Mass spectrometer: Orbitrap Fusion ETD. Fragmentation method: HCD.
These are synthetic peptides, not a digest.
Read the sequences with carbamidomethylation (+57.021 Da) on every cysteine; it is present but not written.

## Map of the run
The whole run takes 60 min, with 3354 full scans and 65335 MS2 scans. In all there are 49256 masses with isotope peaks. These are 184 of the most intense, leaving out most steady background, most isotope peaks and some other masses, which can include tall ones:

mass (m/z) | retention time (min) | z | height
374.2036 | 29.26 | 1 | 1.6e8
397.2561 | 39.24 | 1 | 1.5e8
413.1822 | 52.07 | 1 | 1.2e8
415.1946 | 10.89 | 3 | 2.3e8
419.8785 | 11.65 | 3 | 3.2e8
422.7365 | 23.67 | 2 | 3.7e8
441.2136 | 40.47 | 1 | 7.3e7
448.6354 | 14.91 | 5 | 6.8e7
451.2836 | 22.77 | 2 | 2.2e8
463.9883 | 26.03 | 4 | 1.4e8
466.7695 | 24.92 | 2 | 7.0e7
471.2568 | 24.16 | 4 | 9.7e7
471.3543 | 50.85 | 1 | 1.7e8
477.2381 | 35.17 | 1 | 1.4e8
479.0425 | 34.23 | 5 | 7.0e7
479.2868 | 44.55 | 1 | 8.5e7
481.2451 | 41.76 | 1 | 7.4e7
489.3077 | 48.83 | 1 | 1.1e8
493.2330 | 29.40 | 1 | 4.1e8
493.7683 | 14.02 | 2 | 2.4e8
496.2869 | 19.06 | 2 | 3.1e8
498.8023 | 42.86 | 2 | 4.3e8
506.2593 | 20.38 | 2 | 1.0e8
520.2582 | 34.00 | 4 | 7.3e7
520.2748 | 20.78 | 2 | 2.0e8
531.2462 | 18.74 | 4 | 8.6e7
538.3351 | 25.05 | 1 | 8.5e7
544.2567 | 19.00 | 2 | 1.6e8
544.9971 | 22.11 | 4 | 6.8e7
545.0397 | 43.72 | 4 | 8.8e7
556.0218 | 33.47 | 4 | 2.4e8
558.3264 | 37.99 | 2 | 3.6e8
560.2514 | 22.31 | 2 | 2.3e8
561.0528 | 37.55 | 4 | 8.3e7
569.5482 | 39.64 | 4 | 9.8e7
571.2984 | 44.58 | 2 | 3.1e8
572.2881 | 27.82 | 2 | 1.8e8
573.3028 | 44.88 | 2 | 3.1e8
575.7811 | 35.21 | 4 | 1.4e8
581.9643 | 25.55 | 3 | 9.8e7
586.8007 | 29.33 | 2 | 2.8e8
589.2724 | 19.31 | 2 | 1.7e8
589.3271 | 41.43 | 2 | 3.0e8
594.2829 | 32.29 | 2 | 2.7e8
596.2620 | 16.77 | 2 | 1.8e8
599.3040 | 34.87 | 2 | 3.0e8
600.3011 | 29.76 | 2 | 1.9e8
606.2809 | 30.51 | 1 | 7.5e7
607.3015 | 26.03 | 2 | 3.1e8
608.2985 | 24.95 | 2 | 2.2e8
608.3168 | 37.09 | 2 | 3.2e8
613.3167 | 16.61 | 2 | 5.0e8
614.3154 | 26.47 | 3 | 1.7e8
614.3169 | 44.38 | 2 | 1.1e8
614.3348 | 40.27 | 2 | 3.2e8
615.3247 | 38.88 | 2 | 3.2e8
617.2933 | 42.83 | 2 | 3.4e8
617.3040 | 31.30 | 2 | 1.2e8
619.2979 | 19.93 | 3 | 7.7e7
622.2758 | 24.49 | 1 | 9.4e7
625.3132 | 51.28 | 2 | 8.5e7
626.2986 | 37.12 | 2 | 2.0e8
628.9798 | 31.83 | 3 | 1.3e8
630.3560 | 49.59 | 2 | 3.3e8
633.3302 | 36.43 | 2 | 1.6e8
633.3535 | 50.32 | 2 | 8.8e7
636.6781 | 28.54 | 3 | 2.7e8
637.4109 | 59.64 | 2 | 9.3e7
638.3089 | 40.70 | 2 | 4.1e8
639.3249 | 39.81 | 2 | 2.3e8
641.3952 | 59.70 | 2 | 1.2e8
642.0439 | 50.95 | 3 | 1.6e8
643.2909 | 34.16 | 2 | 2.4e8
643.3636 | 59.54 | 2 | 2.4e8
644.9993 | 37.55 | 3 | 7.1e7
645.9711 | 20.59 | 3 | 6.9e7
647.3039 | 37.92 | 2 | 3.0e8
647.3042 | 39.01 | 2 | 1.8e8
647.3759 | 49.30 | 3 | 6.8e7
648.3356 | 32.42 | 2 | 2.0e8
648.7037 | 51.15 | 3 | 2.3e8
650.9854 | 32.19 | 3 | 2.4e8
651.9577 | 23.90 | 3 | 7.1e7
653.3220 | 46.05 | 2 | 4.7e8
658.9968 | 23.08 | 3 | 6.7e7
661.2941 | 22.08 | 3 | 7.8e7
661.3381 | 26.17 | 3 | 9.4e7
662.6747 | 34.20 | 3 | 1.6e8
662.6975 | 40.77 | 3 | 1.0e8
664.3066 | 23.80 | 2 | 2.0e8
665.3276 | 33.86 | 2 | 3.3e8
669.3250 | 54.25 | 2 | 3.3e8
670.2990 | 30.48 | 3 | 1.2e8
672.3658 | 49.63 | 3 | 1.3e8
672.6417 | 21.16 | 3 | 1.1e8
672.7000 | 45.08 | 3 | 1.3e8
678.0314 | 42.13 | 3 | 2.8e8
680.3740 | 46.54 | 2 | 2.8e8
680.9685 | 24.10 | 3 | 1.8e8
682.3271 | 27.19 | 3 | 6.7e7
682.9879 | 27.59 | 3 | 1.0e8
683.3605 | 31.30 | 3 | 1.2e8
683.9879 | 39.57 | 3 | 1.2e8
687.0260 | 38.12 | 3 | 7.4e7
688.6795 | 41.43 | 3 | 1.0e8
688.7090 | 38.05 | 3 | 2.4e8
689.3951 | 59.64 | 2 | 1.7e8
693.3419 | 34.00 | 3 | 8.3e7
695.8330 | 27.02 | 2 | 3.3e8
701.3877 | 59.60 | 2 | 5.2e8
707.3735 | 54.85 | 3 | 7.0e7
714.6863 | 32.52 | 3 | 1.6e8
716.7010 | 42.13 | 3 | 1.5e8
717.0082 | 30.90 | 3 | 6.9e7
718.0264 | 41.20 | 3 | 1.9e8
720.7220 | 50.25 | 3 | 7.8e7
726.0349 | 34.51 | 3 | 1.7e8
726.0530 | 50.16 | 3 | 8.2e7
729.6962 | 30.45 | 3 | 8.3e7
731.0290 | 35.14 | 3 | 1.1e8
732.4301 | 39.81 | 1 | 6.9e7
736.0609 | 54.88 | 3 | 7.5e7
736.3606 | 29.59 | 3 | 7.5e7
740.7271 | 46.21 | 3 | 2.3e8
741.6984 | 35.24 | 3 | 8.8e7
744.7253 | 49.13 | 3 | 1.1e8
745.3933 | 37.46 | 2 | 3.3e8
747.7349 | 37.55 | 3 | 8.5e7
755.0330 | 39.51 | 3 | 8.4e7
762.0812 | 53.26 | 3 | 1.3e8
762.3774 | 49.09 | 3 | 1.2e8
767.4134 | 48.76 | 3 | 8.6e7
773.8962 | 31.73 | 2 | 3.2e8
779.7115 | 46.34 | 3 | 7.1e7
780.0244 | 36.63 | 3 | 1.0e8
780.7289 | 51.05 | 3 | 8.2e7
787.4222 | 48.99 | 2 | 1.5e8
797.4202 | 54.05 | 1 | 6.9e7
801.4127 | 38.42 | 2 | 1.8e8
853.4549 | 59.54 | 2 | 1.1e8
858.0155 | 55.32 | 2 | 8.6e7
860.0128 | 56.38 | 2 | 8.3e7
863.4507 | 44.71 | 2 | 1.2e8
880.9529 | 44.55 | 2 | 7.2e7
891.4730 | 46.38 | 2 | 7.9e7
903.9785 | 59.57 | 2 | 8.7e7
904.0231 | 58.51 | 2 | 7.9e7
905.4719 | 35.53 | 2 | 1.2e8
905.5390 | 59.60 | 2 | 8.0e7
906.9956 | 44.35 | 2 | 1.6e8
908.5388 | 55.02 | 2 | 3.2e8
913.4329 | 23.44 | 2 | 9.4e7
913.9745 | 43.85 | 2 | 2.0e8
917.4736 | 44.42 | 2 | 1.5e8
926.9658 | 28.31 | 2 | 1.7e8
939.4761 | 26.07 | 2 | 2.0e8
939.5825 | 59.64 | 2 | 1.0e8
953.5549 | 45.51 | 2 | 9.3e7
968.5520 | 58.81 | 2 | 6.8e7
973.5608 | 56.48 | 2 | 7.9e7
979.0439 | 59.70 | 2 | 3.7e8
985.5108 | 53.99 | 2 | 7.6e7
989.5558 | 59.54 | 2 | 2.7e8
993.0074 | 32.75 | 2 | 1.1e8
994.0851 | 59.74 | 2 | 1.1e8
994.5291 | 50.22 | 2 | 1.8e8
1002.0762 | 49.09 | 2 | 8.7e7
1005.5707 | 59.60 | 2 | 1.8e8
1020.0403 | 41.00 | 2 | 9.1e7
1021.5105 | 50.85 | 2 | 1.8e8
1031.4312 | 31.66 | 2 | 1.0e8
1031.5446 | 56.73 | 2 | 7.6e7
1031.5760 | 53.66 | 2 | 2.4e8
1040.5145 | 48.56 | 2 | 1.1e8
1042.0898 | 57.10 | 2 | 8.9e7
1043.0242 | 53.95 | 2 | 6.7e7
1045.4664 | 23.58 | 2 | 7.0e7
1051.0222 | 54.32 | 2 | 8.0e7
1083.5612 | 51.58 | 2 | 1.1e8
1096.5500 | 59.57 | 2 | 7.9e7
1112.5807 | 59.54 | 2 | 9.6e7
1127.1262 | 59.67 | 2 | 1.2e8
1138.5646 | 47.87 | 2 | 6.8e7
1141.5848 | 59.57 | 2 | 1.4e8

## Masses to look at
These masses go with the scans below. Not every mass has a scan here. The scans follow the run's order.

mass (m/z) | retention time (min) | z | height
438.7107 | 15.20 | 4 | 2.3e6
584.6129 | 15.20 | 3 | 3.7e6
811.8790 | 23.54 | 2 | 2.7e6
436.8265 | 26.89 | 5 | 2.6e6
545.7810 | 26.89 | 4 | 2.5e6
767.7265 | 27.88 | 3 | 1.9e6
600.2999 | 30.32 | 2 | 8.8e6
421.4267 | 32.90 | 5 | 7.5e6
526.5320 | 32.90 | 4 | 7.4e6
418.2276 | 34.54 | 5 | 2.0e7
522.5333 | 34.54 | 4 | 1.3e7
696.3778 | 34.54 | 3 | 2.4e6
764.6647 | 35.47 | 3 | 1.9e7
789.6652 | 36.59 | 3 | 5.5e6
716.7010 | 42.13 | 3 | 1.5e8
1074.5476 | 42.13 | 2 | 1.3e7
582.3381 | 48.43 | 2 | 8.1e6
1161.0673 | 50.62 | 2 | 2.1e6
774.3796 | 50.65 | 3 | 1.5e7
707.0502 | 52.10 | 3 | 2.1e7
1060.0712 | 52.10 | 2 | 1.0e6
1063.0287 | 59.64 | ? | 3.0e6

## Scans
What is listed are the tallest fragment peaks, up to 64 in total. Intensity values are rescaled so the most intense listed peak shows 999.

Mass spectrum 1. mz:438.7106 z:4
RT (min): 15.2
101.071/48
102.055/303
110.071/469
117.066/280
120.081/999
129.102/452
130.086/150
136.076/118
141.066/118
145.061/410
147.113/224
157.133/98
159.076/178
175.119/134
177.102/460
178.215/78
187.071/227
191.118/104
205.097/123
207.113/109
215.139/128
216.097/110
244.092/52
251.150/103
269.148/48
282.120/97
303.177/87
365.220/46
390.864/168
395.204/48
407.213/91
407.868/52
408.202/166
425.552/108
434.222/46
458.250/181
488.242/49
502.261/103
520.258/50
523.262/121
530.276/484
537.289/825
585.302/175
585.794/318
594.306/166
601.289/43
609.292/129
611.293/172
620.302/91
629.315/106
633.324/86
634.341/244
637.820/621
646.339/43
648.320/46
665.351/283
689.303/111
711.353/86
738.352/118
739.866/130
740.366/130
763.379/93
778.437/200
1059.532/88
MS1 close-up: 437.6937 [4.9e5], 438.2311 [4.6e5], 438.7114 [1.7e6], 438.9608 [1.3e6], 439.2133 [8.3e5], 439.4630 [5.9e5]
Top hit: SGEGFSQGSHLQPHQR (almost certain)
Peak annotations:
  120.081 imm F
  537.289 y4
  637.820 y11(2+)
  530.276 y9(2+)
  110.071 imm H
  177.102 internal-GF-28
  145.061 b2
  585.794 y10-17(2+)
  102.055 imm E
  665.351 y5
  117.066 a2
  187.071 internal-GE
  778.437 y6
  458.250 y7(2+)
  159.076 internal-GE-28
  585.302 y10-18(2+)
  594.306 y10(2+)
  175.119 y1
  740.366 y13(2+) M+1
  739.866 y13(2+)
  205.097 internal-GF
  216.097 internal-SQ
  425.552 y11(3+)
  251.150 internal-HL
  282.120 internal-GSH
  303.177 y2
  711.353 y12(2+)
  244.092 internal-GEG
  520.258 y4-17
  395.204 internal-GSHL
  101.071 imm Q
  269.148 y4(2+)
  648.320 y5-17

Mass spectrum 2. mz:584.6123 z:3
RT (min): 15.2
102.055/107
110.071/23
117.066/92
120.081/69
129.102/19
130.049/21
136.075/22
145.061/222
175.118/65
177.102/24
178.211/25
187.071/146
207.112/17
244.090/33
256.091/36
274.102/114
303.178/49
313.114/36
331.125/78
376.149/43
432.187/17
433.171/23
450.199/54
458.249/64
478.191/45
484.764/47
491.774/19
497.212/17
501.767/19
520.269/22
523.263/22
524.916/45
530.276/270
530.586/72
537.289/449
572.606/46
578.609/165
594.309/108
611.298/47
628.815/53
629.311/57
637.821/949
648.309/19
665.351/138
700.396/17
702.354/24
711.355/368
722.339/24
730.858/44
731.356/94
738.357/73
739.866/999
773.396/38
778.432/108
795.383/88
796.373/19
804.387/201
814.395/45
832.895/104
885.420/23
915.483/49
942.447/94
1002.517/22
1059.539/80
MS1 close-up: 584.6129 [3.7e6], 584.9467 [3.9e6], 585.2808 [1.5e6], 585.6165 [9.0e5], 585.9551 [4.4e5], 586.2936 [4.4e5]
The same neutral mass as scan 1, in a different charge state and at about the same time. The peaks in common include scan 1's y5, y6, y7(2+), y9(2+), y10(2+), y11(2+), y12(2+) and y13(2+).
Top hit: SGEGFSQGSHLQPHQR (almost certain)
Peak annotations:
  739.866 y13(2+)
  637.821 y11(2+)
  537.289 y4
  711.355 y12(2+)
  530.276 y9(2+)
  145.061 b2
  804.387 y14(2+)
  578.609 precursor-18(3+)
  187.071 internal-GE
  665.351 y5
  274.102 b3
  594.309 y10(2+)
  778.432 y6
  102.055 imm E
  832.895 y15(2+)
  731.356 y13-17(2+)
  117.066 a2
  795.383 y14-18(2+)
  1059.539 y9
  331.125 b4
  120.081 imm F
  175.118 y1
  458.249 y7(2+)
  629.311 y11-17(2+)
  450.199 a5
  628.815 y11-18(2+)
  303.178 y2
  915.483 y7
  478.191 b5
  730.858 y13-18(2+)
  256.091 b3-18
  313.114 b4-18
  244.090 internal-GEG
  702.354 y12-18(2+)
  110.071 imm H
  1002.517 y8
  501.767 y8(2+)

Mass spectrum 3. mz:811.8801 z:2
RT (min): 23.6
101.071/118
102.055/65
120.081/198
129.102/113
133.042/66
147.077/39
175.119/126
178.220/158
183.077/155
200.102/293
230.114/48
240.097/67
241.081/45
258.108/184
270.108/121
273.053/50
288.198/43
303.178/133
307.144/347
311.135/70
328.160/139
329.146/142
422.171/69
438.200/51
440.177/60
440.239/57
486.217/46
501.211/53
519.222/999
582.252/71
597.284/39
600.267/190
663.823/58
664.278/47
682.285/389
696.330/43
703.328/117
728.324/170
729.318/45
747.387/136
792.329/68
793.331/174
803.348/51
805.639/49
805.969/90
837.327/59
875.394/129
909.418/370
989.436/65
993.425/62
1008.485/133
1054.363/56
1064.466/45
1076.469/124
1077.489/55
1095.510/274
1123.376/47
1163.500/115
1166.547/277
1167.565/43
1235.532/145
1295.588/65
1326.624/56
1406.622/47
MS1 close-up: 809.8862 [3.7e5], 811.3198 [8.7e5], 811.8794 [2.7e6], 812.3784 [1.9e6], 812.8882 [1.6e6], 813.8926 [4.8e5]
Top hit: AQQEASVVQYPDCK (almost certain)
Peak annotations:
  519.222 y4
  682.285 y5
  909.418 y7
  307.144 y2
  200.102 b2
  1166.547 y10
  1095.510 y9
  258.108 internal-QE
  183.077 b2-17
  329.146 internal-QEA
  328.160 b3
  1008.485 y8
  101.071 imm Q
  703.328 y12-18(2+)
  129.102 y1-18
  311.135 b3-17
  422.171 y3
  792.329 y6-18
  240.097 internal-QE-18
  133.042 imm C(cam)
  102.055 imm E
  1295.588 y11
  440.177 b4-17
  501.211 y4-18
  230.114 internal-QE-28
  664.278 y5-18
  1406.622 y12-17
  696.330 b7-18
  1167.565 y10 M+1

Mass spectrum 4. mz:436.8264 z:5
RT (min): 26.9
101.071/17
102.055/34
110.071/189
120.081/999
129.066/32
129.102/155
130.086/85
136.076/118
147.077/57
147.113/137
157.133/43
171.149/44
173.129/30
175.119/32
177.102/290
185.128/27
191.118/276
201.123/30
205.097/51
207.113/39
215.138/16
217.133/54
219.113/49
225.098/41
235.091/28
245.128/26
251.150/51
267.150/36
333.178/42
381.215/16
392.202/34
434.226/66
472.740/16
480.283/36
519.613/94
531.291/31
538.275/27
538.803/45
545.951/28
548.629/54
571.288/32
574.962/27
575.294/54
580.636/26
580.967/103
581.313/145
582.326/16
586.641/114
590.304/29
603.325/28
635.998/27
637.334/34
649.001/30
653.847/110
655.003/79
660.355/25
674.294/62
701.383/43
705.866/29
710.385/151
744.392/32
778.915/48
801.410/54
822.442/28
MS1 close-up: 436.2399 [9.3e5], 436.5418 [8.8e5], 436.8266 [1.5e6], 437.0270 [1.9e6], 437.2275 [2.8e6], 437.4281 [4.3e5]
Top hit: AFGFNSHLTEHVRIHTGEK (almost certain)
Peak annotations:
  120.081 imm F
  177.102 internal-FG-28
  191.118 a2
  110.071 imm H
  129.102 y1-18
  710.385 y12(2+)
  147.113 y1
  586.641 y15(3+)
  653.847 y11(2+)
  519.613 y13(3+)
  130.086 y1-17
  434.226 y4
  548.629 y14(3+)
  251.150 internal-HL
  205.097 internal-FG
  219.113 b2
  778.915 y13(2+)
  538.803 y9(2+)
  701.383 y12-18(2+)
  333.178 y3
  225.098 internal-SH
  102.055 imm E
  571.288 y5
  603.325 y10(2+)
  822.442 y14(2+)
  215.138 internal-LT

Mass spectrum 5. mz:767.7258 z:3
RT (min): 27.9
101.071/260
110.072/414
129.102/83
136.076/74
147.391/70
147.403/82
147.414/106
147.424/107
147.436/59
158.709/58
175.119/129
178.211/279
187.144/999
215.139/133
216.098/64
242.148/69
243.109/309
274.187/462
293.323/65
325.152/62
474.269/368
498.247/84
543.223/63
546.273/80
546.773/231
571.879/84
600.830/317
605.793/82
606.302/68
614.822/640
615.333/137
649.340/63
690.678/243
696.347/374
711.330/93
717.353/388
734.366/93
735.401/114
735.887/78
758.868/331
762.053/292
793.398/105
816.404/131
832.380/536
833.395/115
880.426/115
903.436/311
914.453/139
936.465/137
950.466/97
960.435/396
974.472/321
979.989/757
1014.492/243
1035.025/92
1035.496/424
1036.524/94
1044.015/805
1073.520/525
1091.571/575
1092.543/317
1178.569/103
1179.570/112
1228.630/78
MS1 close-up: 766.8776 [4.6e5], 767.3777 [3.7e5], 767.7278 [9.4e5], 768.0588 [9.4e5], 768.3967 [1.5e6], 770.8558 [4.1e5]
Top hit: TLQSLQRTYHLQDQDAEVR (almost certain)
Peak annotations:
  187.144 a2
  1044.015 y17(2+)
  979.989 y16(2+)
  614.822 b10(2+)
  1091.571 b9
  832.380 y7
  1073.520 y9
  274.187 y2
  1035.496 y17-17(2+)
  110.072 imm H
  960.435 y8
  717.353 y6
  696.347 y17(3+)
  474.269 y4
  762.053 precursor-17(3+)
  101.071 imm Q
  1014.492 b17(2+)
  914.453 b15(2+)
  615.333 b10(2+) M+1
  936.465 y15(2+)
  215.139 b2
  175.119 y1
  833.395 y7 M+1
  735.401 b12(2+)
  605.793 y10(2+)
  1228.630 b10
  136.076 imm Y
  242.148 internal-LQ
  606.302 y10(2+) M+1
  216.098 internal-QS

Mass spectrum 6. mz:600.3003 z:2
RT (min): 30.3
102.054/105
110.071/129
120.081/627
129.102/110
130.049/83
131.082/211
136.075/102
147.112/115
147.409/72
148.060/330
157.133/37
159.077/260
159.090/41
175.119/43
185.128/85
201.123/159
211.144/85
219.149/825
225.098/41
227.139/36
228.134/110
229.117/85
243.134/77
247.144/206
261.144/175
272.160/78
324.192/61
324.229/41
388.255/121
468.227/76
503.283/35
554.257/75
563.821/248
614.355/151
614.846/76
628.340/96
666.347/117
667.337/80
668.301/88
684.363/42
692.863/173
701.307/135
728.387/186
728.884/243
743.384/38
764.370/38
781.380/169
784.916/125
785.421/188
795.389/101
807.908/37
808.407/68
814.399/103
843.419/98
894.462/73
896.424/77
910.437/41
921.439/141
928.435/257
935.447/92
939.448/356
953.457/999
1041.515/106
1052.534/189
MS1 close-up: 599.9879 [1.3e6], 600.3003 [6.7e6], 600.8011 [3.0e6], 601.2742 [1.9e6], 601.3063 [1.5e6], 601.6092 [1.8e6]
Top hit: SALNLSHSELE (almost certain)
Peak annotations:
  939.448 b9
  148.060 y1
  159.077 b2
  928.435 y8
  131.082 a2
  1052.534 b10
  261.144 y2
  921.439 b9-18
  701.307 y6
  110.071 imm H
  1041.515 y9
  102.054 imm E
  814.399 y7
  130.049 y1-18
  272.160 b3
  243.134 y2-18

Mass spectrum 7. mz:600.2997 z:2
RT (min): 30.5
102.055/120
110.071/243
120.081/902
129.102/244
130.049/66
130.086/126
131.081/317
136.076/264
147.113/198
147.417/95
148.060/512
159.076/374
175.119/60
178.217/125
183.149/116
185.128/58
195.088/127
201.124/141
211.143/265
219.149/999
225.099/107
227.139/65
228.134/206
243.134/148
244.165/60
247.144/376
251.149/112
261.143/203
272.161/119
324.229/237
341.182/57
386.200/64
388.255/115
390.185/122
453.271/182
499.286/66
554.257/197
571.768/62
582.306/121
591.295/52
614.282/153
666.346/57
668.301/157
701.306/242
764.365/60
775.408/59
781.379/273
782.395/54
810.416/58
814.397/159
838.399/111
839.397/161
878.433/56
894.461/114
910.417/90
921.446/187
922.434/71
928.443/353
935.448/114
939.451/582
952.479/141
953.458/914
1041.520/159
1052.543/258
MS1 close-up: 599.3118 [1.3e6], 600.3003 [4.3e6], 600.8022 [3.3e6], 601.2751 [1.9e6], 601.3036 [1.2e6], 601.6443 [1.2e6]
The same precursor as scan 6 and at about the same time. Recurring here: that scan's b9, b10, y1, y2, y6, y7, y8 and y9.
Top hit: SALNLSHSELE (almost certain)
Peak annotations:
  939.451 b9
  148.060 y1
  159.076 b2
  928.443 y8
  131.081 a2
  1052.543 b10
  110.071 imm H
  701.306 y6
  261.143 y2
  921.446 b9-18
  1041.520 y9
  814.397 y7
  614.282 y5
  243.134 y2-18
  390.185 y3
  102.055 imm E
  272.161 b3
  910.417 y8-18
  922.434 b9-17
  130.049 y1-18
  499.286 b5
  386.200 b4
  244.165 a3
  810.416 b8
  591.295 precursor-18(2+)

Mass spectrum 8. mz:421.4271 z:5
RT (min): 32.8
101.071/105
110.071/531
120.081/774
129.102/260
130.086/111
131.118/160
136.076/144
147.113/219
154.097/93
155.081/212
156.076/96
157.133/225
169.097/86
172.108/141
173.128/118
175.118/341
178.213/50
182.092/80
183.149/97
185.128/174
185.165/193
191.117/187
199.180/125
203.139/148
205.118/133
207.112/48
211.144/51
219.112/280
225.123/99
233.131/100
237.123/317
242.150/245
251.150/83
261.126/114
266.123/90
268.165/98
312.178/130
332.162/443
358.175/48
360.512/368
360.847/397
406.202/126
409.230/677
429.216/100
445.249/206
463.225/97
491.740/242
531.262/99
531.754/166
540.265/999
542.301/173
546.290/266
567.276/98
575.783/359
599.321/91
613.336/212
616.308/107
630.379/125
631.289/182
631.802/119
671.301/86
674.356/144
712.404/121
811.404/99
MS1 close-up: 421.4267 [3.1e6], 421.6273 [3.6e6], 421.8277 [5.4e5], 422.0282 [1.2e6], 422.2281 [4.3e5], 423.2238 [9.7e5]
Top hit: ALM(+15.99)LPAVLQAPGNHQHPHR (almost certain)
Peak annotations:
  540.265 y9(2+)
  409.230 y3
  110.071 imm H
  332.162 b3
  360.847 y9(3+) M+1
  360.512 y9(3+)
  575.783 y10(2+)
  175.118 y1
  546.290 y4
  242.150 internal-LQ
  491.740 y8(2+)
  157.133 a2
  155.081 internal-PG
  613.336 b6
  445.249 b4
  185.128 b2
  542.301 b5
  531.754 y9-17(2+)
  205.118 y3(2+)
  312.178 y2
  406.202 y6(2+)
  712.404 b7
  261.126 internal-LM(+15.99)
  101.071 imm Q
  233.131 internal-LM(+15.99)-28
  429.216 internal-M(+15.99)LPA
  811.404 y6
  268.165 b3-64
  183.149 internal-LP-28
  463.225 y7(2+)
  266.123 internal-HQ
  169.097 internal-PA
  671.301 internal-PGNHQH
  211.144 internal-LP
  358.175 internal-M(+15.99)LP

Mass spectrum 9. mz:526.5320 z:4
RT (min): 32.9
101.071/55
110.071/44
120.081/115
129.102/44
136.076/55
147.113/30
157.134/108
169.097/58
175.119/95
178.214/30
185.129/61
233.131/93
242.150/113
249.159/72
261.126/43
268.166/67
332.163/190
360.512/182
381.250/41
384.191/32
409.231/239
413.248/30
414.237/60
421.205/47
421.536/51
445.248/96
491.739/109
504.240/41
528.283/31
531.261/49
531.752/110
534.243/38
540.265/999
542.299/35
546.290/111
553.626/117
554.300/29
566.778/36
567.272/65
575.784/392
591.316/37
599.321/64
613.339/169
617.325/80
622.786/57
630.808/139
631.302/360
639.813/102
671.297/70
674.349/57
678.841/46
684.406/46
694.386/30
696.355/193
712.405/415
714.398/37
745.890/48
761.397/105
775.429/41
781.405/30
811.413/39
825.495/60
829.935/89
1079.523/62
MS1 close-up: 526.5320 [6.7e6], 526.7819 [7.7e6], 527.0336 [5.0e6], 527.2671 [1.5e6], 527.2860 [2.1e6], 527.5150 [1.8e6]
The same neutral mass as scan 8, in a different charge state and at about the same time. Recurring here: scan 8's y1, y3, y4, y6, y8(2+), y9(2+), y9(3+) and y10(2+).
Top hit: ALM(+15.99)LPAVLQAPGNHQHPHR (almost certain)
Peak annotations:
  540.265 y9(2+)
  712.405 b7
  575.784 y10(2+)
  631.302 y11-17(2+)
  409.231 y3
  696.355 y12(2+)
  332.163 b3
  360.512 y9(3+)
  613.339 b6
  553.626 y15(3+)
  242.150 internal-LQ
  546.290 y4
  531.752 y9-17(2+)
  491.739 y8(2+)
  157.134 a2
  639.813 y11(2+)
  445.248 b4
  175.119 y1
  233.131 internal-LM(+15.99)-28
  829.935 y15(2+)
  671.297 internal-PGNHQH
  268.166 b3-64
  567.272 y10-17(2+)
  1079.523 y9
  185.129 b2
  825.495 b8
  169.097 internal-PA
  674.349 y5
  101.071 imm Q
  745.890 y13(2+)
  684.406 a7
  110.071 imm H
  261.126 internal-LM(+15.99)
  381.250 b4-64
  811.413 y6
  534.243 internal-PGNHQ
  591.316 y16(3+)
  542.299 b5
  384.191 y10(3+)
  528.283 y4-18
  781.405 y14(2+)

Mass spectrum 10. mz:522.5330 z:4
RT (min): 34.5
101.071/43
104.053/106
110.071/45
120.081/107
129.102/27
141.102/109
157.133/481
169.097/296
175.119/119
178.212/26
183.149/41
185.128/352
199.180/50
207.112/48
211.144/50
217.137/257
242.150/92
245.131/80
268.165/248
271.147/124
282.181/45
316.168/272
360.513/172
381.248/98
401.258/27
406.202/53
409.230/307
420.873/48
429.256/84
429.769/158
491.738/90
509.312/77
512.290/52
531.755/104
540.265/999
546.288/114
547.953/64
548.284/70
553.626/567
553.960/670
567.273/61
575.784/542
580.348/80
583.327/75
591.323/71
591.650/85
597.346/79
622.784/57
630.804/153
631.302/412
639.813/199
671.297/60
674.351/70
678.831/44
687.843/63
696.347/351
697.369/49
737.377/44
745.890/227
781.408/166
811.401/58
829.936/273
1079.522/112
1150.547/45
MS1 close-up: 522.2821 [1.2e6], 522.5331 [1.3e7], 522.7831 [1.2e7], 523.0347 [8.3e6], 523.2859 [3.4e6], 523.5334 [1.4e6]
Compared with scan 9, this peptide measures about 16.00 Da lighter. Shared peaks include that scan's y10(2+), y11(2+), y12(2+), y13(2+), y14(2+), y15(2+), y15(3+) and y16(3+). Shifted by that mass: scan 9's b3 to 316.168, b4 to 429.256, b6 to 597.346.
Top hit: ALMLPAVLQAPGNHQHPHR (almost certain)
Peak annotations:
  540.265 y9(2+)
  553.960 y15(3+) M+1
  553.626 y15(3+)
  575.784 y10(2+)
  157.133 a2
  631.302 y11-17(2+)
  185.128 b2
  696.347 y12(2+)
  409.230 y3
  169.097 internal-PA
  829.936 y15(2+)
  316.168 b3
  217.137 internal-LM-28
  268.165 internal-PAV
  745.890 y13(2+)
  639.813 y11(2+)
  360.513 y9(3+)
  781.408 y14(2+)
  175.119 y1
  546.288 y4
  1079.522 y9
  141.102 internal-PA-28
  104.053 imm M
  531.755 y9-17(2+)
  381.248 internal-LPAV
  242.150 internal-LQ
  491.738 y8(2+)
  591.650 y16(3+) M+1
  429.256 b4
  580.348 internal-PAVLQA
  245.131 internal-LM
  597.346 b6
  509.312 internal-PAVLQ
  591.323 y16(3+)
  674.351 y5
  687.843 y12-17(2+)
  567.273 y10-17(2+)
  671.297 internal-PGNHQH
  811.401 y6
  406.202 y6(2+)
  211.144 internal-LP
  282.181 internal-LPA
  110.071 imm H
  737.377 y13-17(2+)
  101.071 imm Q
  183.149 internal-LP-28
  401.258 a4

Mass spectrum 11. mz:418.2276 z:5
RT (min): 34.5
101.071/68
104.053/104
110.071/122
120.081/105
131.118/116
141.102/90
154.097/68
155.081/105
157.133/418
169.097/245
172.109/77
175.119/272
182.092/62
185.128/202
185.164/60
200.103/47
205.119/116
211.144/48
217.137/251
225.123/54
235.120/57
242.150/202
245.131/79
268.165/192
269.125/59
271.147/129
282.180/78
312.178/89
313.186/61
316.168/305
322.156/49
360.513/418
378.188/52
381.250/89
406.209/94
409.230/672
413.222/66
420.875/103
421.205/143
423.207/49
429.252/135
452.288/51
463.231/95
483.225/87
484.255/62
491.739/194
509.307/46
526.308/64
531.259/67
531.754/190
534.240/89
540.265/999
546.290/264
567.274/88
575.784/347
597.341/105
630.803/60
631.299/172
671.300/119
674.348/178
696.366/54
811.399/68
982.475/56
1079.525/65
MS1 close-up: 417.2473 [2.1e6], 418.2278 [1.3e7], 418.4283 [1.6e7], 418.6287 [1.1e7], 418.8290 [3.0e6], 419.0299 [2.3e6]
Same neutral mass as scan 10, in a different charge state and at about the same time. The peaks in common include scan 10's y5, y6, y6(2+), y8(2+), y9, y9(2+), y9(3+) and y10(2+).
Top hit: ALMLPAVLQAPGNHQHPHR (almost certain)
Peak annotations:
  540.265 y9(2+)
  409.230 y3
  157.133 a2
  360.513 y9(3+)
  575.784 y10(2+)
  316.168 b3
  175.119 y1
  546.290 y4
  217.137 internal-LM-28
  169.097 internal-PA
  185.128 b2
  242.150 internal-LQ
  491.739 y8(2+)
  268.165 internal-PAV
  531.754 y9-17(2+)
  674.348 y5
  631.299 y11-17(2+)
  429.252 b4
  110.071 imm H
  671.300 internal-PGNHQH
  205.119 y3(2+)
  155.081 internal-PG
  597.341 b6
  104.053 imm M
  463.231 y7(2+)
  406.209 y6(2+)
  141.102 internal-PA-28
  534.240 internal-PGNHQ
  312.178 y2
  381.250 internal-LPAV
  567.274 y10-17(2+)
  483.225 y8-17(2+)
  245.131 internal-LM
  282.180 internal-LPA
  172.109 internal-QA-28
  101.071 imm Q
  811.399 y6
  413.222 internal-MLPA
  1079.525 y9
  526.308 b5
  313.186 internal-LQA
  269.125 internal-PGN
  235.120 internal-HP
  982.475 y8
  696.366 precursor(3+)
  211.144 internal-LP
  200.103 internal-QA
  509.307 internal-PAVLQ

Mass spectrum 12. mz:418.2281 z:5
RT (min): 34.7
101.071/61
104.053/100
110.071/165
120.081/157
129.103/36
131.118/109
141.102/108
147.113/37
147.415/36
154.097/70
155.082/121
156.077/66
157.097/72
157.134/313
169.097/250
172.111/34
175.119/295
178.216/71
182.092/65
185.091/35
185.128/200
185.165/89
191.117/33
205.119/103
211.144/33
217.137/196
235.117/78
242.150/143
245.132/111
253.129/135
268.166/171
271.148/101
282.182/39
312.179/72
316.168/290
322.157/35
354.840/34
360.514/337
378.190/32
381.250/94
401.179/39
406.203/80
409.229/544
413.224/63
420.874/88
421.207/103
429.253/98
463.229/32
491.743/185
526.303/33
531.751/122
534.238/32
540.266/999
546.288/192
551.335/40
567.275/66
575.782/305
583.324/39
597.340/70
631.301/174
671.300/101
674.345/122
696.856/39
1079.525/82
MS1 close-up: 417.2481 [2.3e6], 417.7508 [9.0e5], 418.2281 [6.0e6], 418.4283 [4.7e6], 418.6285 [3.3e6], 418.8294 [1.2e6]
The same neutral mass as scan 10, at another charge and at about the same time. Shared peaks include scan 10's y4, y5, y6(2+), y8(2+), y9, y9(2+), y9(3+) and y10(2+).
Top hit: ALMLPAVLQAPGNHQHPHR (almost certain)
Peak annotations:
  540.266 y9(2+)
  409.229 y3
  360.514 y9(3+)
  157.134 a2
  575.782 y10(2+)
  175.119 y1
  316.168 b3
  169.097 internal-PA
  185.128 b2
  217.137 internal-LM-28
  546.288 y4
  491.743 y8(2+)
  631.301 y11-17(2+)
  268.166 internal-PAV
  110.071 imm H
  242.150 internal-LQ
  531.751 y9-17(2+)
  674.345 y5
  155.082 internal-PG
  245.132 internal-LM
  141.102 internal-PA-28
  205.119 y3(2+)
  671.300 internal-PGNHQH
  104.053 imm M
  429.253 b4
  381.250 internal-LPAV
  1079.525 y9
  406.203 y6(2+)
  235.117 internal-HP
  312.179 y2
  597.340 b6
  567.275 y10-17(2+)
  413.224 internal-MLPA
  101.071 imm Q
  282.182 internal-LPA
  526.303 b5
  211.144 internal-LP
  534.238 internal-PGNHQ
  463.229 y7(2+)

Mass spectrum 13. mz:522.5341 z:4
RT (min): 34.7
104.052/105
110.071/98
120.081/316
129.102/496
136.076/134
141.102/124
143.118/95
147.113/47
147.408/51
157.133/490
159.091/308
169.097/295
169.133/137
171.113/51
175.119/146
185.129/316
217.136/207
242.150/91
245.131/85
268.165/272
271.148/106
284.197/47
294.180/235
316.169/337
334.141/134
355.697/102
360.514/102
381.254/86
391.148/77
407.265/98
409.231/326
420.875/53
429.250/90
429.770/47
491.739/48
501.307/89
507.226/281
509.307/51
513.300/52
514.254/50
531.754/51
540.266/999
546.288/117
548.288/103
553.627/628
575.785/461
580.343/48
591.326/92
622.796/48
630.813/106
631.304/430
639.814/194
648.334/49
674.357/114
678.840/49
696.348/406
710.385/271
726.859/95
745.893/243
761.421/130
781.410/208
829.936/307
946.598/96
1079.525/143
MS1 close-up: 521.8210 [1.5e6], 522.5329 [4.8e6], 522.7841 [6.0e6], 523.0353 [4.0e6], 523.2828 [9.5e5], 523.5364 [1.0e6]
The same neutral mass as scan 12, at another charge and at about the same time. Recurring here: scan 12's y1, y3, y4, y8(2+), y9, y9(2+), y9(3+) and y10(2+).
Top hit: ALMLPAVLQAPGNHQHPHR (almost certain)
Peak annotations:
  540.266 y9(2+)
  553.627 y15(3+)
  157.133 a2
  575.785 y10(2+)
  631.304 y11-17(2+)
  316.169 b3
  409.231 y3
  185.129 b2
  829.936 y15(2+)
  169.097 internal-PA
  268.165 internal-PAV
  745.893 y13(2+)
  781.410 y14(2+)
  217.136 internal-LM-28
  639.814 y11(2+)
  175.119 y1
  1079.525 y9
  141.102 internal-PA-28
  546.288 y4
  104.052 imm M
  360.514 y9(3+)
  110.071 imm H
  143.118 internal-AV-28
  591.326 y16(3+)
  242.150 internal-LQ
  429.250 b4
  381.254 internal-LPAV
  245.131 internal-LM
  509.307 internal-PAVLQ
  531.754 y9-17(2+)
  171.113 internal-AV
  580.343 internal-PAVLQA
  491.739 y8(2+)
  284.197 internal-AVL

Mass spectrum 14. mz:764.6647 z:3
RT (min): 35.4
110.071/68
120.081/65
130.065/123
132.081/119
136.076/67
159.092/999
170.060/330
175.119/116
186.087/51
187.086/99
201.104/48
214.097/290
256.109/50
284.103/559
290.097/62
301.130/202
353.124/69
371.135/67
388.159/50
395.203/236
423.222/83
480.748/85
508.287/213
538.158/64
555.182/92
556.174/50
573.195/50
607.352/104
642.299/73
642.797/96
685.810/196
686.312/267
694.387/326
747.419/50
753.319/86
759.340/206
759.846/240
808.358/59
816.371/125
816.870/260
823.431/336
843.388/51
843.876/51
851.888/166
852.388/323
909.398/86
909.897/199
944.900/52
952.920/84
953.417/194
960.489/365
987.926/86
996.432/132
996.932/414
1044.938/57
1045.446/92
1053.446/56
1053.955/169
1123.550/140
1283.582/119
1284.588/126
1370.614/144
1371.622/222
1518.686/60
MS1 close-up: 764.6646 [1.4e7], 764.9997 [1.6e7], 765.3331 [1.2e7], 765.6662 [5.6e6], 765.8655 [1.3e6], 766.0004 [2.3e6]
Top hit: WNSSDANFSCYHESVLGYR (almost certain)
Peak annotations:
  159.092 imm W
  284.103 b2-17
  960.489 y8
  823.431 y7
  694.387 y6
  852.388 y14(2+) M+1
  686.312 y11(2+) M+1
  759.846 y12(2+) M+1
  395.203 y3
  1371.622 y11 M+1
  508.287 y4
  759.340 y12(2+)
  301.130 b2
  685.810 y11(2+)
  851.888 y14(2+)
  1370.614 y11
  1123.550 y9
  996.432 y17(2+)
  1284.588 y10 M+1
  816.371 y13(2+)
  1283.582 y10
  175.119 y1
  607.352 y5
  642.797 y10(2+) M+1
  1045.446 y18-17(2+) M+1
  987.926 y17-17(2+)
  909.398 y15(2+)
  480.748 y8(2+)
  952.920 y16(2+)
  642.299 y10(2+)
  110.071 imm H
  136.076 imm Y
  371.135 b3-17
  120.081 imm F
  290.097 internal-SSD
  1044.938 y18-17(2+)
  1053.446 y18(2+)
  186.087 internal-AN
  388.159 b3
  573.195 b5-17

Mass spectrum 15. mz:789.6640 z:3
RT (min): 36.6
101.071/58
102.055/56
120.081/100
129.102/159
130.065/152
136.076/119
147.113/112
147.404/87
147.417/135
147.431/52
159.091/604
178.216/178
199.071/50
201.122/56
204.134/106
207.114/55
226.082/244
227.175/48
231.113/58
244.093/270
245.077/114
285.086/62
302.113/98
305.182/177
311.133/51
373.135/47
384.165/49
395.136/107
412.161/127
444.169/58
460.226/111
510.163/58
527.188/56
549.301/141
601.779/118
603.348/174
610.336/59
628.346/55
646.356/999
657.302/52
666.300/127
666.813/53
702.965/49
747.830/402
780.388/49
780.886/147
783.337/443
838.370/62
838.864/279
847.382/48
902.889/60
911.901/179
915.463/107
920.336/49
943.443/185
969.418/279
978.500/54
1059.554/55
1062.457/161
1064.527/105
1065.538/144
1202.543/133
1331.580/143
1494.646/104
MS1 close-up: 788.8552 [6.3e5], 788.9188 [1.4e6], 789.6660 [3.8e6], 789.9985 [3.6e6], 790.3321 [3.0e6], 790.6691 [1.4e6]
Top hit: ENWDEQAYECVCHPPFTGK (almost certain)
Peak annotations:
  646.356 y6
  159.091 imm W
  783.337 y13(2+)
  747.830 y12(2+)
  838.864 y14-17(2+)
  969.418 y16(2+)
  244.093 b2
  226.082 b2-18
  943.443 y8
  911.901 y15(2+)
  305.182 y3
  1062.457 y17(2+)
  129.102 y1-18
  1331.580 y11
  549.301 y5
  1202.543 y10
  412.161 b3-18
  666.300 y11(2+)
  136.076 imm Y
  601.779 y10(2+)
  245.077 internal-DE
  147.113 y1
  204.134 y2
  1494.646 y12
  120.081 imm F
  302.113 internal-WD
  838.370 y14-18(2+)
  902.889 y15-18(2+)
  101.071 imm Q
  444.169 internal-DEQA
  102.055 a1
  527.188 b4-18
  628.346 y6-18
  666.813 y11(2+) M+1
  657.302 y11-18(2+)
  847.382 y14(2+)
  373.135 internal-DEQ

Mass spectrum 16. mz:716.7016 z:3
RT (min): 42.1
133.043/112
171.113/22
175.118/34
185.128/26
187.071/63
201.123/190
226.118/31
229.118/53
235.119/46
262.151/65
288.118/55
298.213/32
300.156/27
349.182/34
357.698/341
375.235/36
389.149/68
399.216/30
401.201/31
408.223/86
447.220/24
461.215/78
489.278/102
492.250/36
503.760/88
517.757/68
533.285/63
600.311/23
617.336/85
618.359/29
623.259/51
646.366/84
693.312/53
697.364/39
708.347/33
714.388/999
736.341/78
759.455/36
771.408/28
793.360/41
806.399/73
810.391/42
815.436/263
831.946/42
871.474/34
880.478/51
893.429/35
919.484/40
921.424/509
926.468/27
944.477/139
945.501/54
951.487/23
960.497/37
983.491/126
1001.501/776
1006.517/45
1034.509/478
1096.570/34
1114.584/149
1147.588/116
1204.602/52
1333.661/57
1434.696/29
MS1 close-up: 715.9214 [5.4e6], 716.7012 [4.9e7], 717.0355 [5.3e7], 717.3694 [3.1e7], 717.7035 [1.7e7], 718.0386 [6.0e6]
Top hit: DLCPHLGQILGETPQNLSR (almost certain)
Peak annotations:
  714.388 y6
  1001.501 y9
  921.424 b8
  1034.509 b9
  357.698 y6(2+)
  815.436 y7
  201.123 a2
  1114.584 y10
  944.477 y8
  983.491 y9-18
  1147.588 b10
  133.043 imm C(cam)
  489.278 y4
  408.223 y7(2+)
  617.336 y5
  646.366 internal-PHLGQI
  461.215 b8(2+)
  736.341 b6
  517.757 b9(2+)
  389.149 b3
  262.151 y2
  187.071 internal-GE
  533.285 internal-PHLGQ
  1333.661 b12
  288.118 internal-GET
  229.118 b2
  1204.602 b11
  623.259 b5
  880.478 y16(2+)
  235.119 internal-PH
  1006.517 a9
  831.946 y15(2+)
  793.360 b7
  697.364 y6-17
  960.497 y17(2+)
  375.235 y3
  492.250 y9-18(2+)
  893.429 a8
  175.118 y1
  1096.570 y10-18
  349.182 y6-17(2+)
  871.474 y16-18(2+)
  708.347 a6
  401.201 internal-LGET
  226.118 internal-PQ
  399.216 y7-18(2+)
  1434.696 b13
  300.156 internal-LGE
  926.468 y8-18
  600.311 y5-17
  951.487 y17-18(2+)
  171.113 internal-LG

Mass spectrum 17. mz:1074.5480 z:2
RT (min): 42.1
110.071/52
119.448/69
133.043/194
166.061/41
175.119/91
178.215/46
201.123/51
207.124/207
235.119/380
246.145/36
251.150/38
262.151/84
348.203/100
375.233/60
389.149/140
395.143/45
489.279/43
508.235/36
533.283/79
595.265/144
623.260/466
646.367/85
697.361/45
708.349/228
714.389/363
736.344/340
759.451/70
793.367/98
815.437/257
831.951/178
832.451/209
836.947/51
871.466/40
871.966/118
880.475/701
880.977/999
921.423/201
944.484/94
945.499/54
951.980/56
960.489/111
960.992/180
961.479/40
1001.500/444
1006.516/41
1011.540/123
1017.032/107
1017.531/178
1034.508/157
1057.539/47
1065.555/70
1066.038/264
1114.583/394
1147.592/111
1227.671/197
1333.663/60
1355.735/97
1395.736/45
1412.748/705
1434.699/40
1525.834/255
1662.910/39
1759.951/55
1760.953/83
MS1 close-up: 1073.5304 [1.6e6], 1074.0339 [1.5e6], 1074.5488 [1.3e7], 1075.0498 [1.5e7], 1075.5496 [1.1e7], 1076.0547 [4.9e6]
The same neutral mass as scan 16, at another charge and at about the same time. Shared peaks include that scan's y6, y7, y8, y9, y10, y15(2+), y16(2+) and y17(2+).
Top hit: DLCPHLGQILGETPQNLSR (almost certain)
Peak annotations:
  880.977 y16(2+) M+1
  1412.748 y13
  880.475 y16(2+)
  623.260 b5
  1001.500 y9
  1114.583 y10
  235.119 internal-PH
  714.389 y6
  736.344 b6
  1066.038 precursor-17(2+)
  815.437 y7
  1525.834 y14
  708.349 a6
  832.451 y15(2+) M+1
  207.124 internal-PH-28
  921.423 b8
  1227.671 y11
  133.043 imm C(cam)
  960.992 y17(2+) M+1
  831.951 y15(2+)
  1017.531 y18(2+) M+1
  1034.508 b9
  595.265 a5
  389.149 b3
  871.966 y16-17(2+)
  960.489 y17(2+)
  1147.592 b10
  1017.032 y18(2+)
  348.203 internal-PHL
  793.367 b7
  1355.735 y12
  944.484 y8
  175.119 y1
  646.367 internal-PHLGQI
  262.151 y2
  1760.953 y16 M+1
  533.283 internal-PHLGQ
  375.233 y3
  1333.663 b12
  951.980 y17-17(2+)
  1759.951 y16
  945.499 y8 M+1
  110.071 imm H
  201.123 a2
  395.143 internal-CPH
  697.361 y6-17
  489.279 y4
  1006.516 a9
  961.479 y17(2+) M+2
  1434.699 b13
  871.466 y16-18(2+)
  251.150 internal-HL
  508.235 internal-LCPH

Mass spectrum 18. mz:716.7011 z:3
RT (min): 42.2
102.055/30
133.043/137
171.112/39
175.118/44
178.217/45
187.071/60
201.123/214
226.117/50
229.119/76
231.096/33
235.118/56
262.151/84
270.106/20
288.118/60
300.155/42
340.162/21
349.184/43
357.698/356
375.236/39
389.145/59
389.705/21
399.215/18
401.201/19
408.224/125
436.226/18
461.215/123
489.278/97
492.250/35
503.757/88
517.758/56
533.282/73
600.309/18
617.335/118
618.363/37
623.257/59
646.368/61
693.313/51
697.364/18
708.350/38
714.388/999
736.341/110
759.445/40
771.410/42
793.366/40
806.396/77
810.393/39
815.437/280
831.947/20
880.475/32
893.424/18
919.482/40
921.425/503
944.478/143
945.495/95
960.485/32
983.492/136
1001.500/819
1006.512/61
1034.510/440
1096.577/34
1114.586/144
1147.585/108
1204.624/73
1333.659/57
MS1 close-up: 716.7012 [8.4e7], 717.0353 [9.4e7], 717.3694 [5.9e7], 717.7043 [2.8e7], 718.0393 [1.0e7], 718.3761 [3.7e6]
The same neutral mass as scan 17, at another charge and at about the same time. The peaks in common include scan 17's y6, y7, y8, y9, y10, y15(2+), y16(2+) and y17(2+).
Top hit: DLCPHLGQILGETPQNLSR (almost certain)
Peak annotations:
  714.388 y6
  1001.500 y9
  921.425 b8
  1034.510 b9
  357.698 y6(2+)
  815.437 y7
  201.123 a2
  1114.586 y10
  944.478 y8
  133.043 imm C(cam)
  983.492 y9-18
  408.224 y7(2+)
  461.215 b8(2+)
  617.335 y5
  736.341 b6
  1147.585 b10
  489.278 y4
  945.495 y8 M+1
  262.151 y2
  229.119 b2
  533.282 internal-PHLGQ
  1204.624 b11
  646.368 internal-PHLGQI
  1006.512 a9
  288.118 internal-GET
  187.071 internal-GE
  623.257 b5
  389.145 b3
  1333.659 b12
  517.758 b9(2+)
  235.118 internal-PH
  226.117 internal-PQ
  175.118 y1
  349.184 y6-17(2+)
  300.155 internal-LGE
  793.366 b7
  375.236 y3
  171.112 internal-LG
  708.350 a6
  492.250 y9-18(2+)
  1096.577 y10-18
  231.096 internal-ET
  880.475 y16(2+)
  960.485 y17(2+)
  102.055 imm E
  340.162 internal-PQN
  831.947 y15(2+)
  270.106 internal-GET-18
  401.201 internal-LGET
  600.309 y5-17
  399.215 y7-18(2+)
  697.364 y6-17
  893.424 a8
  436.226 internal-HLGQ

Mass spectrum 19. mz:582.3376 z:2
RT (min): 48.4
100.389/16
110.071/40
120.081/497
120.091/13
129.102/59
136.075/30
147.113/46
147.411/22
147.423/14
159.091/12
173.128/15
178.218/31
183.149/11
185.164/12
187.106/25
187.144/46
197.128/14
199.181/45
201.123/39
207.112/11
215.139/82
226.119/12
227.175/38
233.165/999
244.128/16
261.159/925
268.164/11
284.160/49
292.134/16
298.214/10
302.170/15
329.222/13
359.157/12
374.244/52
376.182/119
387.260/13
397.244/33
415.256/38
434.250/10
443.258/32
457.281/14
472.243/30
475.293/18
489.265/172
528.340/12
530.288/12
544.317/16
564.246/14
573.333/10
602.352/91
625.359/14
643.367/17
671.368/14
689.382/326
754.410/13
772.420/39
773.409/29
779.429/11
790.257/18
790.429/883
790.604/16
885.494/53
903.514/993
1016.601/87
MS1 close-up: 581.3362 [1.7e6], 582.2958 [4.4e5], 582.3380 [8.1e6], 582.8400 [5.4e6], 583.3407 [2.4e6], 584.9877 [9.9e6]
Top hit: FLITSILDNK (almost certain)
Peak annotations:
  233.165 a2
  903.514 b8
  261.159 b2
  790.429 y7
  120.081 imm F
  689.382 y6
  489.265 y4
  376.182 y3
  602.352 y5
  1016.601 y9
  215.139 internal-IT
  129.102 y1-18
  885.494 b8-18
  374.244 b3
  284.160 internal-ITS-18
  147.113 y1
  187.144 internal-IT-28
  199.181 internal-LI-28
  772.420 y7-18
  201.123 internal-SI
  227.175 internal-LI
  415.256 internal-LITS
  443.258 y8-18(2+)
  472.243 y4-17
  773.409 y7-17
  475.293 b4
  544.317 b5-18
  244.128 y2-17
  302.170 internal-ITS
  173.128 internal-SI-28
  671.368 y6-18
  197.128 internal-IT-18
  457.281 b4-18
  359.157 y3-17
  573.333 precursor-18(2+)

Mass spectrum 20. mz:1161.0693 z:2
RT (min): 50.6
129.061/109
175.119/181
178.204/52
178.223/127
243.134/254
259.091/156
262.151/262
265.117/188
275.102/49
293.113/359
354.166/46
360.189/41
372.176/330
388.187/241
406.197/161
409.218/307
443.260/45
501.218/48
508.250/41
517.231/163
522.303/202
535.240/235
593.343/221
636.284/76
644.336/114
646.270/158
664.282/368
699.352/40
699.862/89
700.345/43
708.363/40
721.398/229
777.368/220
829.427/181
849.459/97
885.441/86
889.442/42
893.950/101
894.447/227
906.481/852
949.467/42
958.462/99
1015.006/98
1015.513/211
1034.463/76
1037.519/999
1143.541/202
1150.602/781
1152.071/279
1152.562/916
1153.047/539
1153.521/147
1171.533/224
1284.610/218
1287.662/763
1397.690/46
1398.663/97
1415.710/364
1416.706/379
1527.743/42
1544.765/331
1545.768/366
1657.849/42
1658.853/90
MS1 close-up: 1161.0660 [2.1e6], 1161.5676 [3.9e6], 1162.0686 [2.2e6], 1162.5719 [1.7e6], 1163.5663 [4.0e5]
Top hit: EYLEEIEQHLMGQQALFSR (almost certain)
Peak annotations:
  1037.519 y9
  1152.562 precursor-17(2+)
  906.481 y8
  1150.602 y10
  1287.662 y11
  1153.047 precursor-17(2+) M+1
  1416.706 y12 M+1
  664.282 b5
  1545.768 y13 M+1
  1415.710 y12
  293.113 b2
  1544.765 y13
  372.176 internal-LEE
  409.218 y3
  262.151 y2
  243.134 internal-LE
  388.187 b3-18
  535.240 b4
  721.398 y6
  1171.533 b9
  593.343 y5
  777.368 b6
  1284.610 b10
  1015.513 y17(2+) M+1
  522.303 y4
  1143.541 a9
  265.117 a2
  175.119 y1
  829.427 y14(2+)
  517.231 b4-18
  406.197 b3
  646.270 b5-18
  259.091 internal-EE
  1153.521 b9-18
  644.336 y11(2+)
  893.950 y15(2+)
  958.462 y16(2+)
  1015.006 y17(2+)
  849.459 y7
  885.441 y15-17(2+)
  1034.463 b8
  636.284 a5
  275.102 b2-18
  501.218 internal-EEIE
  354.166 internal-LEE-18
  949.467 y16-18(2+)
  1657.849 y14
  1527.743 y13-17
  508.250 internal-IEQH
  699.352 y12-18(2+)
  708.363 y12(2+)

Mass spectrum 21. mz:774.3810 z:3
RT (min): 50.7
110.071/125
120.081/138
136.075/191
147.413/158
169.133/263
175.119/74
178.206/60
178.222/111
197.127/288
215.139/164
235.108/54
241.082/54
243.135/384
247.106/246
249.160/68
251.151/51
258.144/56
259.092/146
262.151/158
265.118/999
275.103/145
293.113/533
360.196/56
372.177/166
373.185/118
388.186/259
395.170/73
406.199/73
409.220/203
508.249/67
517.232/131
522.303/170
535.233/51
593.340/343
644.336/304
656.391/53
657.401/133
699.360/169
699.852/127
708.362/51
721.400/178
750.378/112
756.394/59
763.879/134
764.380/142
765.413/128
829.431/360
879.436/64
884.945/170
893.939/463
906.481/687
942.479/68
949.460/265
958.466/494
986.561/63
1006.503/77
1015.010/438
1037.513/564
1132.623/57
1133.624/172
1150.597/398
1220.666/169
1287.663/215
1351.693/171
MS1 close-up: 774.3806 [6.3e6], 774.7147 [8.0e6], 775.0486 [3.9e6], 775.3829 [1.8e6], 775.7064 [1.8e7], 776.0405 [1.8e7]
Same neutral mass as scan 20, in a different charge state and at about the same time. The peaks in common include scan 20's y10, y11, y11(2+), y12(2+), y14(2+), y15(2+), y16(2+) and y17(2+).
Top hit: EYLEEIEQHLMGQQALFSR (almost certain)
Peak annotations:
  265.118 a2
  906.481 y8
  1037.513 y9
  293.113 b2
  958.466 y16(2+)
  893.939 y15(2+)
  1015.010 y17(2+)
  1150.597 y10
  243.135 internal-LE
  829.431 y14(2+)
  593.340 y5
  644.336 y11(2+)
  949.460 y16-18(2+)
  388.186 b3-18
  1287.663 y11
  409.220 y3
  136.075 imm Y
  721.400 y6
  884.945 y15-18(2+)
  522.303 y4
  699.360 y12-18(2+)
  372.177 internal-LEE
  215.139 internal-LE-28
  262.151 y2
  259.092 internal-EE
  275.103 b2-18
  764.380 y13-17(2+)
  120.081 imm F
  763.879 y13-18(2+)
  517.232 b4-18
  699.852 y12-17(2+)
  110.071 imm H
  1006.503 y17-17(2+)
  175.119 y1
  395.170 internal-EQH
  406.199 b3
  508.249 internal-IEQH
  235.108 internal-FS
  241.082 internal-EE-18
  251.151 internal-HL
  535.233 b4
  708.362 y12(2+)

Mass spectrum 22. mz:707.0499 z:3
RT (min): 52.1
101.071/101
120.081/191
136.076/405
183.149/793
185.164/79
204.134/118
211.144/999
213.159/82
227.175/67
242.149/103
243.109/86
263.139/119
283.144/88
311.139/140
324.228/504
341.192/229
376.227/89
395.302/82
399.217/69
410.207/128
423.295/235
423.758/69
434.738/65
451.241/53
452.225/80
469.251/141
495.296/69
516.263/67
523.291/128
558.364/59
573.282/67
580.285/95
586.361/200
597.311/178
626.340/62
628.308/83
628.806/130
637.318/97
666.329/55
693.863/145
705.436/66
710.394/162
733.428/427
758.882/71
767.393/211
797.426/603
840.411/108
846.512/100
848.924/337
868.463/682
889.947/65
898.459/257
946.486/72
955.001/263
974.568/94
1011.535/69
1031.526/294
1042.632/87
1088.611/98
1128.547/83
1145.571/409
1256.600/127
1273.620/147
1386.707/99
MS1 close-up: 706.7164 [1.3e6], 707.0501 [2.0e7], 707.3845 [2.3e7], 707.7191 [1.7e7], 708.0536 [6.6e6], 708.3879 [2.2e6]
Top hit: PLIVYFLQNYASLQQHGK (almost certain)
Peak annotations:
  211.144 b2
  183.149 a2
  868.463 y8
  797.426 y7
  324.228 b3
  733.428 b6
  1145.571 y10
  136.076 imm Y
  848.924 y14(2+)
  1031.526 y9
  955.001 y16(2+)
  898.459 y15(2+)
  423.295 b4
  341.192 y3
  767.393 y13(2+)
  586.361 b5
  120.081 imm F
  597.311 y5
  710.394 y6
  1273.620 y11
  693.863 y12(2+)
  469.251 y4
  311.139 internal-YF
  628.806 y11-17(2+)
  523.291 internal-IVYF
  410.207 internal-VYF
  1256.600 y11-17
  263.139 internal-VY
  204.134 y2
  840.411 y14-17(2+)
  242.149 internal-LQ
  101.071 imm Q
  846.512 b7
  1386.707 y12
  1088.611 b9
  637.318 y11(2+)
  580.285 y5-17
  974.568 b8
  376.227 internal-IVY
  283.144 internal-YF-28
  243.109 internal-QN
  628.308 y11-18(2+)
  1128.547 y10-17
  395.302 a4
  213.159 internal-IV
  452.225 y4-17
  185.164 internal-IV-28
  946.486 y16-17(2+)
  758.882 y13-17(2+)
  399.217 y7(2+)
  1011.535 y17(2+)
  227.175 internal-LI
  573.282 y10(2+)
  516.263 y9(2+)
  705.436 a6
  889.947 y15-17(2+)
  434.738 y8(2+)
  558.364 a5
  451.241 y4-18

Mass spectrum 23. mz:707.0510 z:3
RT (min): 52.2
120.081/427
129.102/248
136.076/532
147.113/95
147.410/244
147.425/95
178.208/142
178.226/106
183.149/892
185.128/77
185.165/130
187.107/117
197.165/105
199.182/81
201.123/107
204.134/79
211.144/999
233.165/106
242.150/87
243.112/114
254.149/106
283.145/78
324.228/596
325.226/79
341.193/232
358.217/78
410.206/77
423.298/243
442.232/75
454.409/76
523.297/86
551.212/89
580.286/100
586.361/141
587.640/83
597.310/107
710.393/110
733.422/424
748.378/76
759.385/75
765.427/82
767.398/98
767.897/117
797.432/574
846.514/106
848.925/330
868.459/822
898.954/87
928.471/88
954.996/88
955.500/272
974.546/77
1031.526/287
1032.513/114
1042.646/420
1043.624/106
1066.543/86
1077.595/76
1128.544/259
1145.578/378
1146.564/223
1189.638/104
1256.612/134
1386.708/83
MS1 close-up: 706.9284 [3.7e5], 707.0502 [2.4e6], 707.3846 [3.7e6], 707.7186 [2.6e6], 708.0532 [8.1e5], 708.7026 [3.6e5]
Same precursor as scan 22 and at about the same time. The peaks in common include scan 22's y7, y8, y9, y10, y12, y13(2+), y14(2+) and y16(2+).
Top hit: PLIVYFLQNYASLQQHGK (almost certain)
Peak annotations:
  211.144 b2
  183.149 a2
  868.459 y8
  324.228 b3
  797.432 y7
  136.076 imm Y
  120.081 imm F
  733.422 b6
  1145.578 y10
  848.925 y14(2+)
  1031.526 y9
  1128.544 y10-17
  129.102 y1-18
  423.298 b4
  341.193 y3
  1146.564 y10 M+1
  586.361 b5
  1256.612 y11-17
  187.107 y2-17
  767.897 y13(2+) M+1
  1032.513 y9 M+1
  243.112 internal-QN
  710.393 y6
  201.123 internal-SL
  597.310 y5
  846.514 b7
  580.286 y5-17
  767.398 y13(2+)
  147.113 y1
  954.996 y16(2+)
  242.150 internal-LQ
  523.297 internal-IVYF
  1386.708 y12
  325.226 b3 M+1
  204.134 y2
  410.206 internal-VYF

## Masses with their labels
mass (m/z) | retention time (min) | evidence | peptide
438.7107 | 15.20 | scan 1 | SGEGFSQGSHLQPHQR
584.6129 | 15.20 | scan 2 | SGEGFSQGSHLQPHQR
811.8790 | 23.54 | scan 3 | AQQEASVVQYPDCK
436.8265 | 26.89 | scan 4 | AFGFNSHLTEHVRIHTGEK
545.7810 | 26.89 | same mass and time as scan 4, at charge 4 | AFGFNSHLTEHVRIHTGEK
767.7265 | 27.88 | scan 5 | TLQSLQRTYHLQDQDAEVR
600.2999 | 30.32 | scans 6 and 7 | SALNLSHSELE
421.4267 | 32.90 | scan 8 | ALM(+15.99)LPAVLQAPGNHQHPHR
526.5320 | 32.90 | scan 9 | ALM(+15.99)LPAVLQAPGNHQHPHR
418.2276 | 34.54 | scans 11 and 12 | ALMLPAVLQAPGNHQHPHR
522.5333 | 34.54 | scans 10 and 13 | ALMLPAVLQAPGNHQHPHR
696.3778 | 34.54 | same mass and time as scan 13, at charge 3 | ALMLPAVLQAPGNHQHPHR
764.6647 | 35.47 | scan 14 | WNSSDANFSCYHESVLGYR
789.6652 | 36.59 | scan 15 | ENWDEQAYECVCHPPFTGK
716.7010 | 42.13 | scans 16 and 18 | DLCPHLGQILGETPQNLSR
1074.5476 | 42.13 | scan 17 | DLCPHLGQILGETPQNLSR
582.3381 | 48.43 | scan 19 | FLITSILDNK
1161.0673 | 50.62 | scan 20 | EYLEEIEQHLMGQQALFSR
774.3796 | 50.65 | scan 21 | EYLEEIEQHLMGQQALFSR
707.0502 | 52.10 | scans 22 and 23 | PLIVYFLQNYASLQQHGK
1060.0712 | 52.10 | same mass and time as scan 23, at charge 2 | PLIVYFLQNYASLQQHGK
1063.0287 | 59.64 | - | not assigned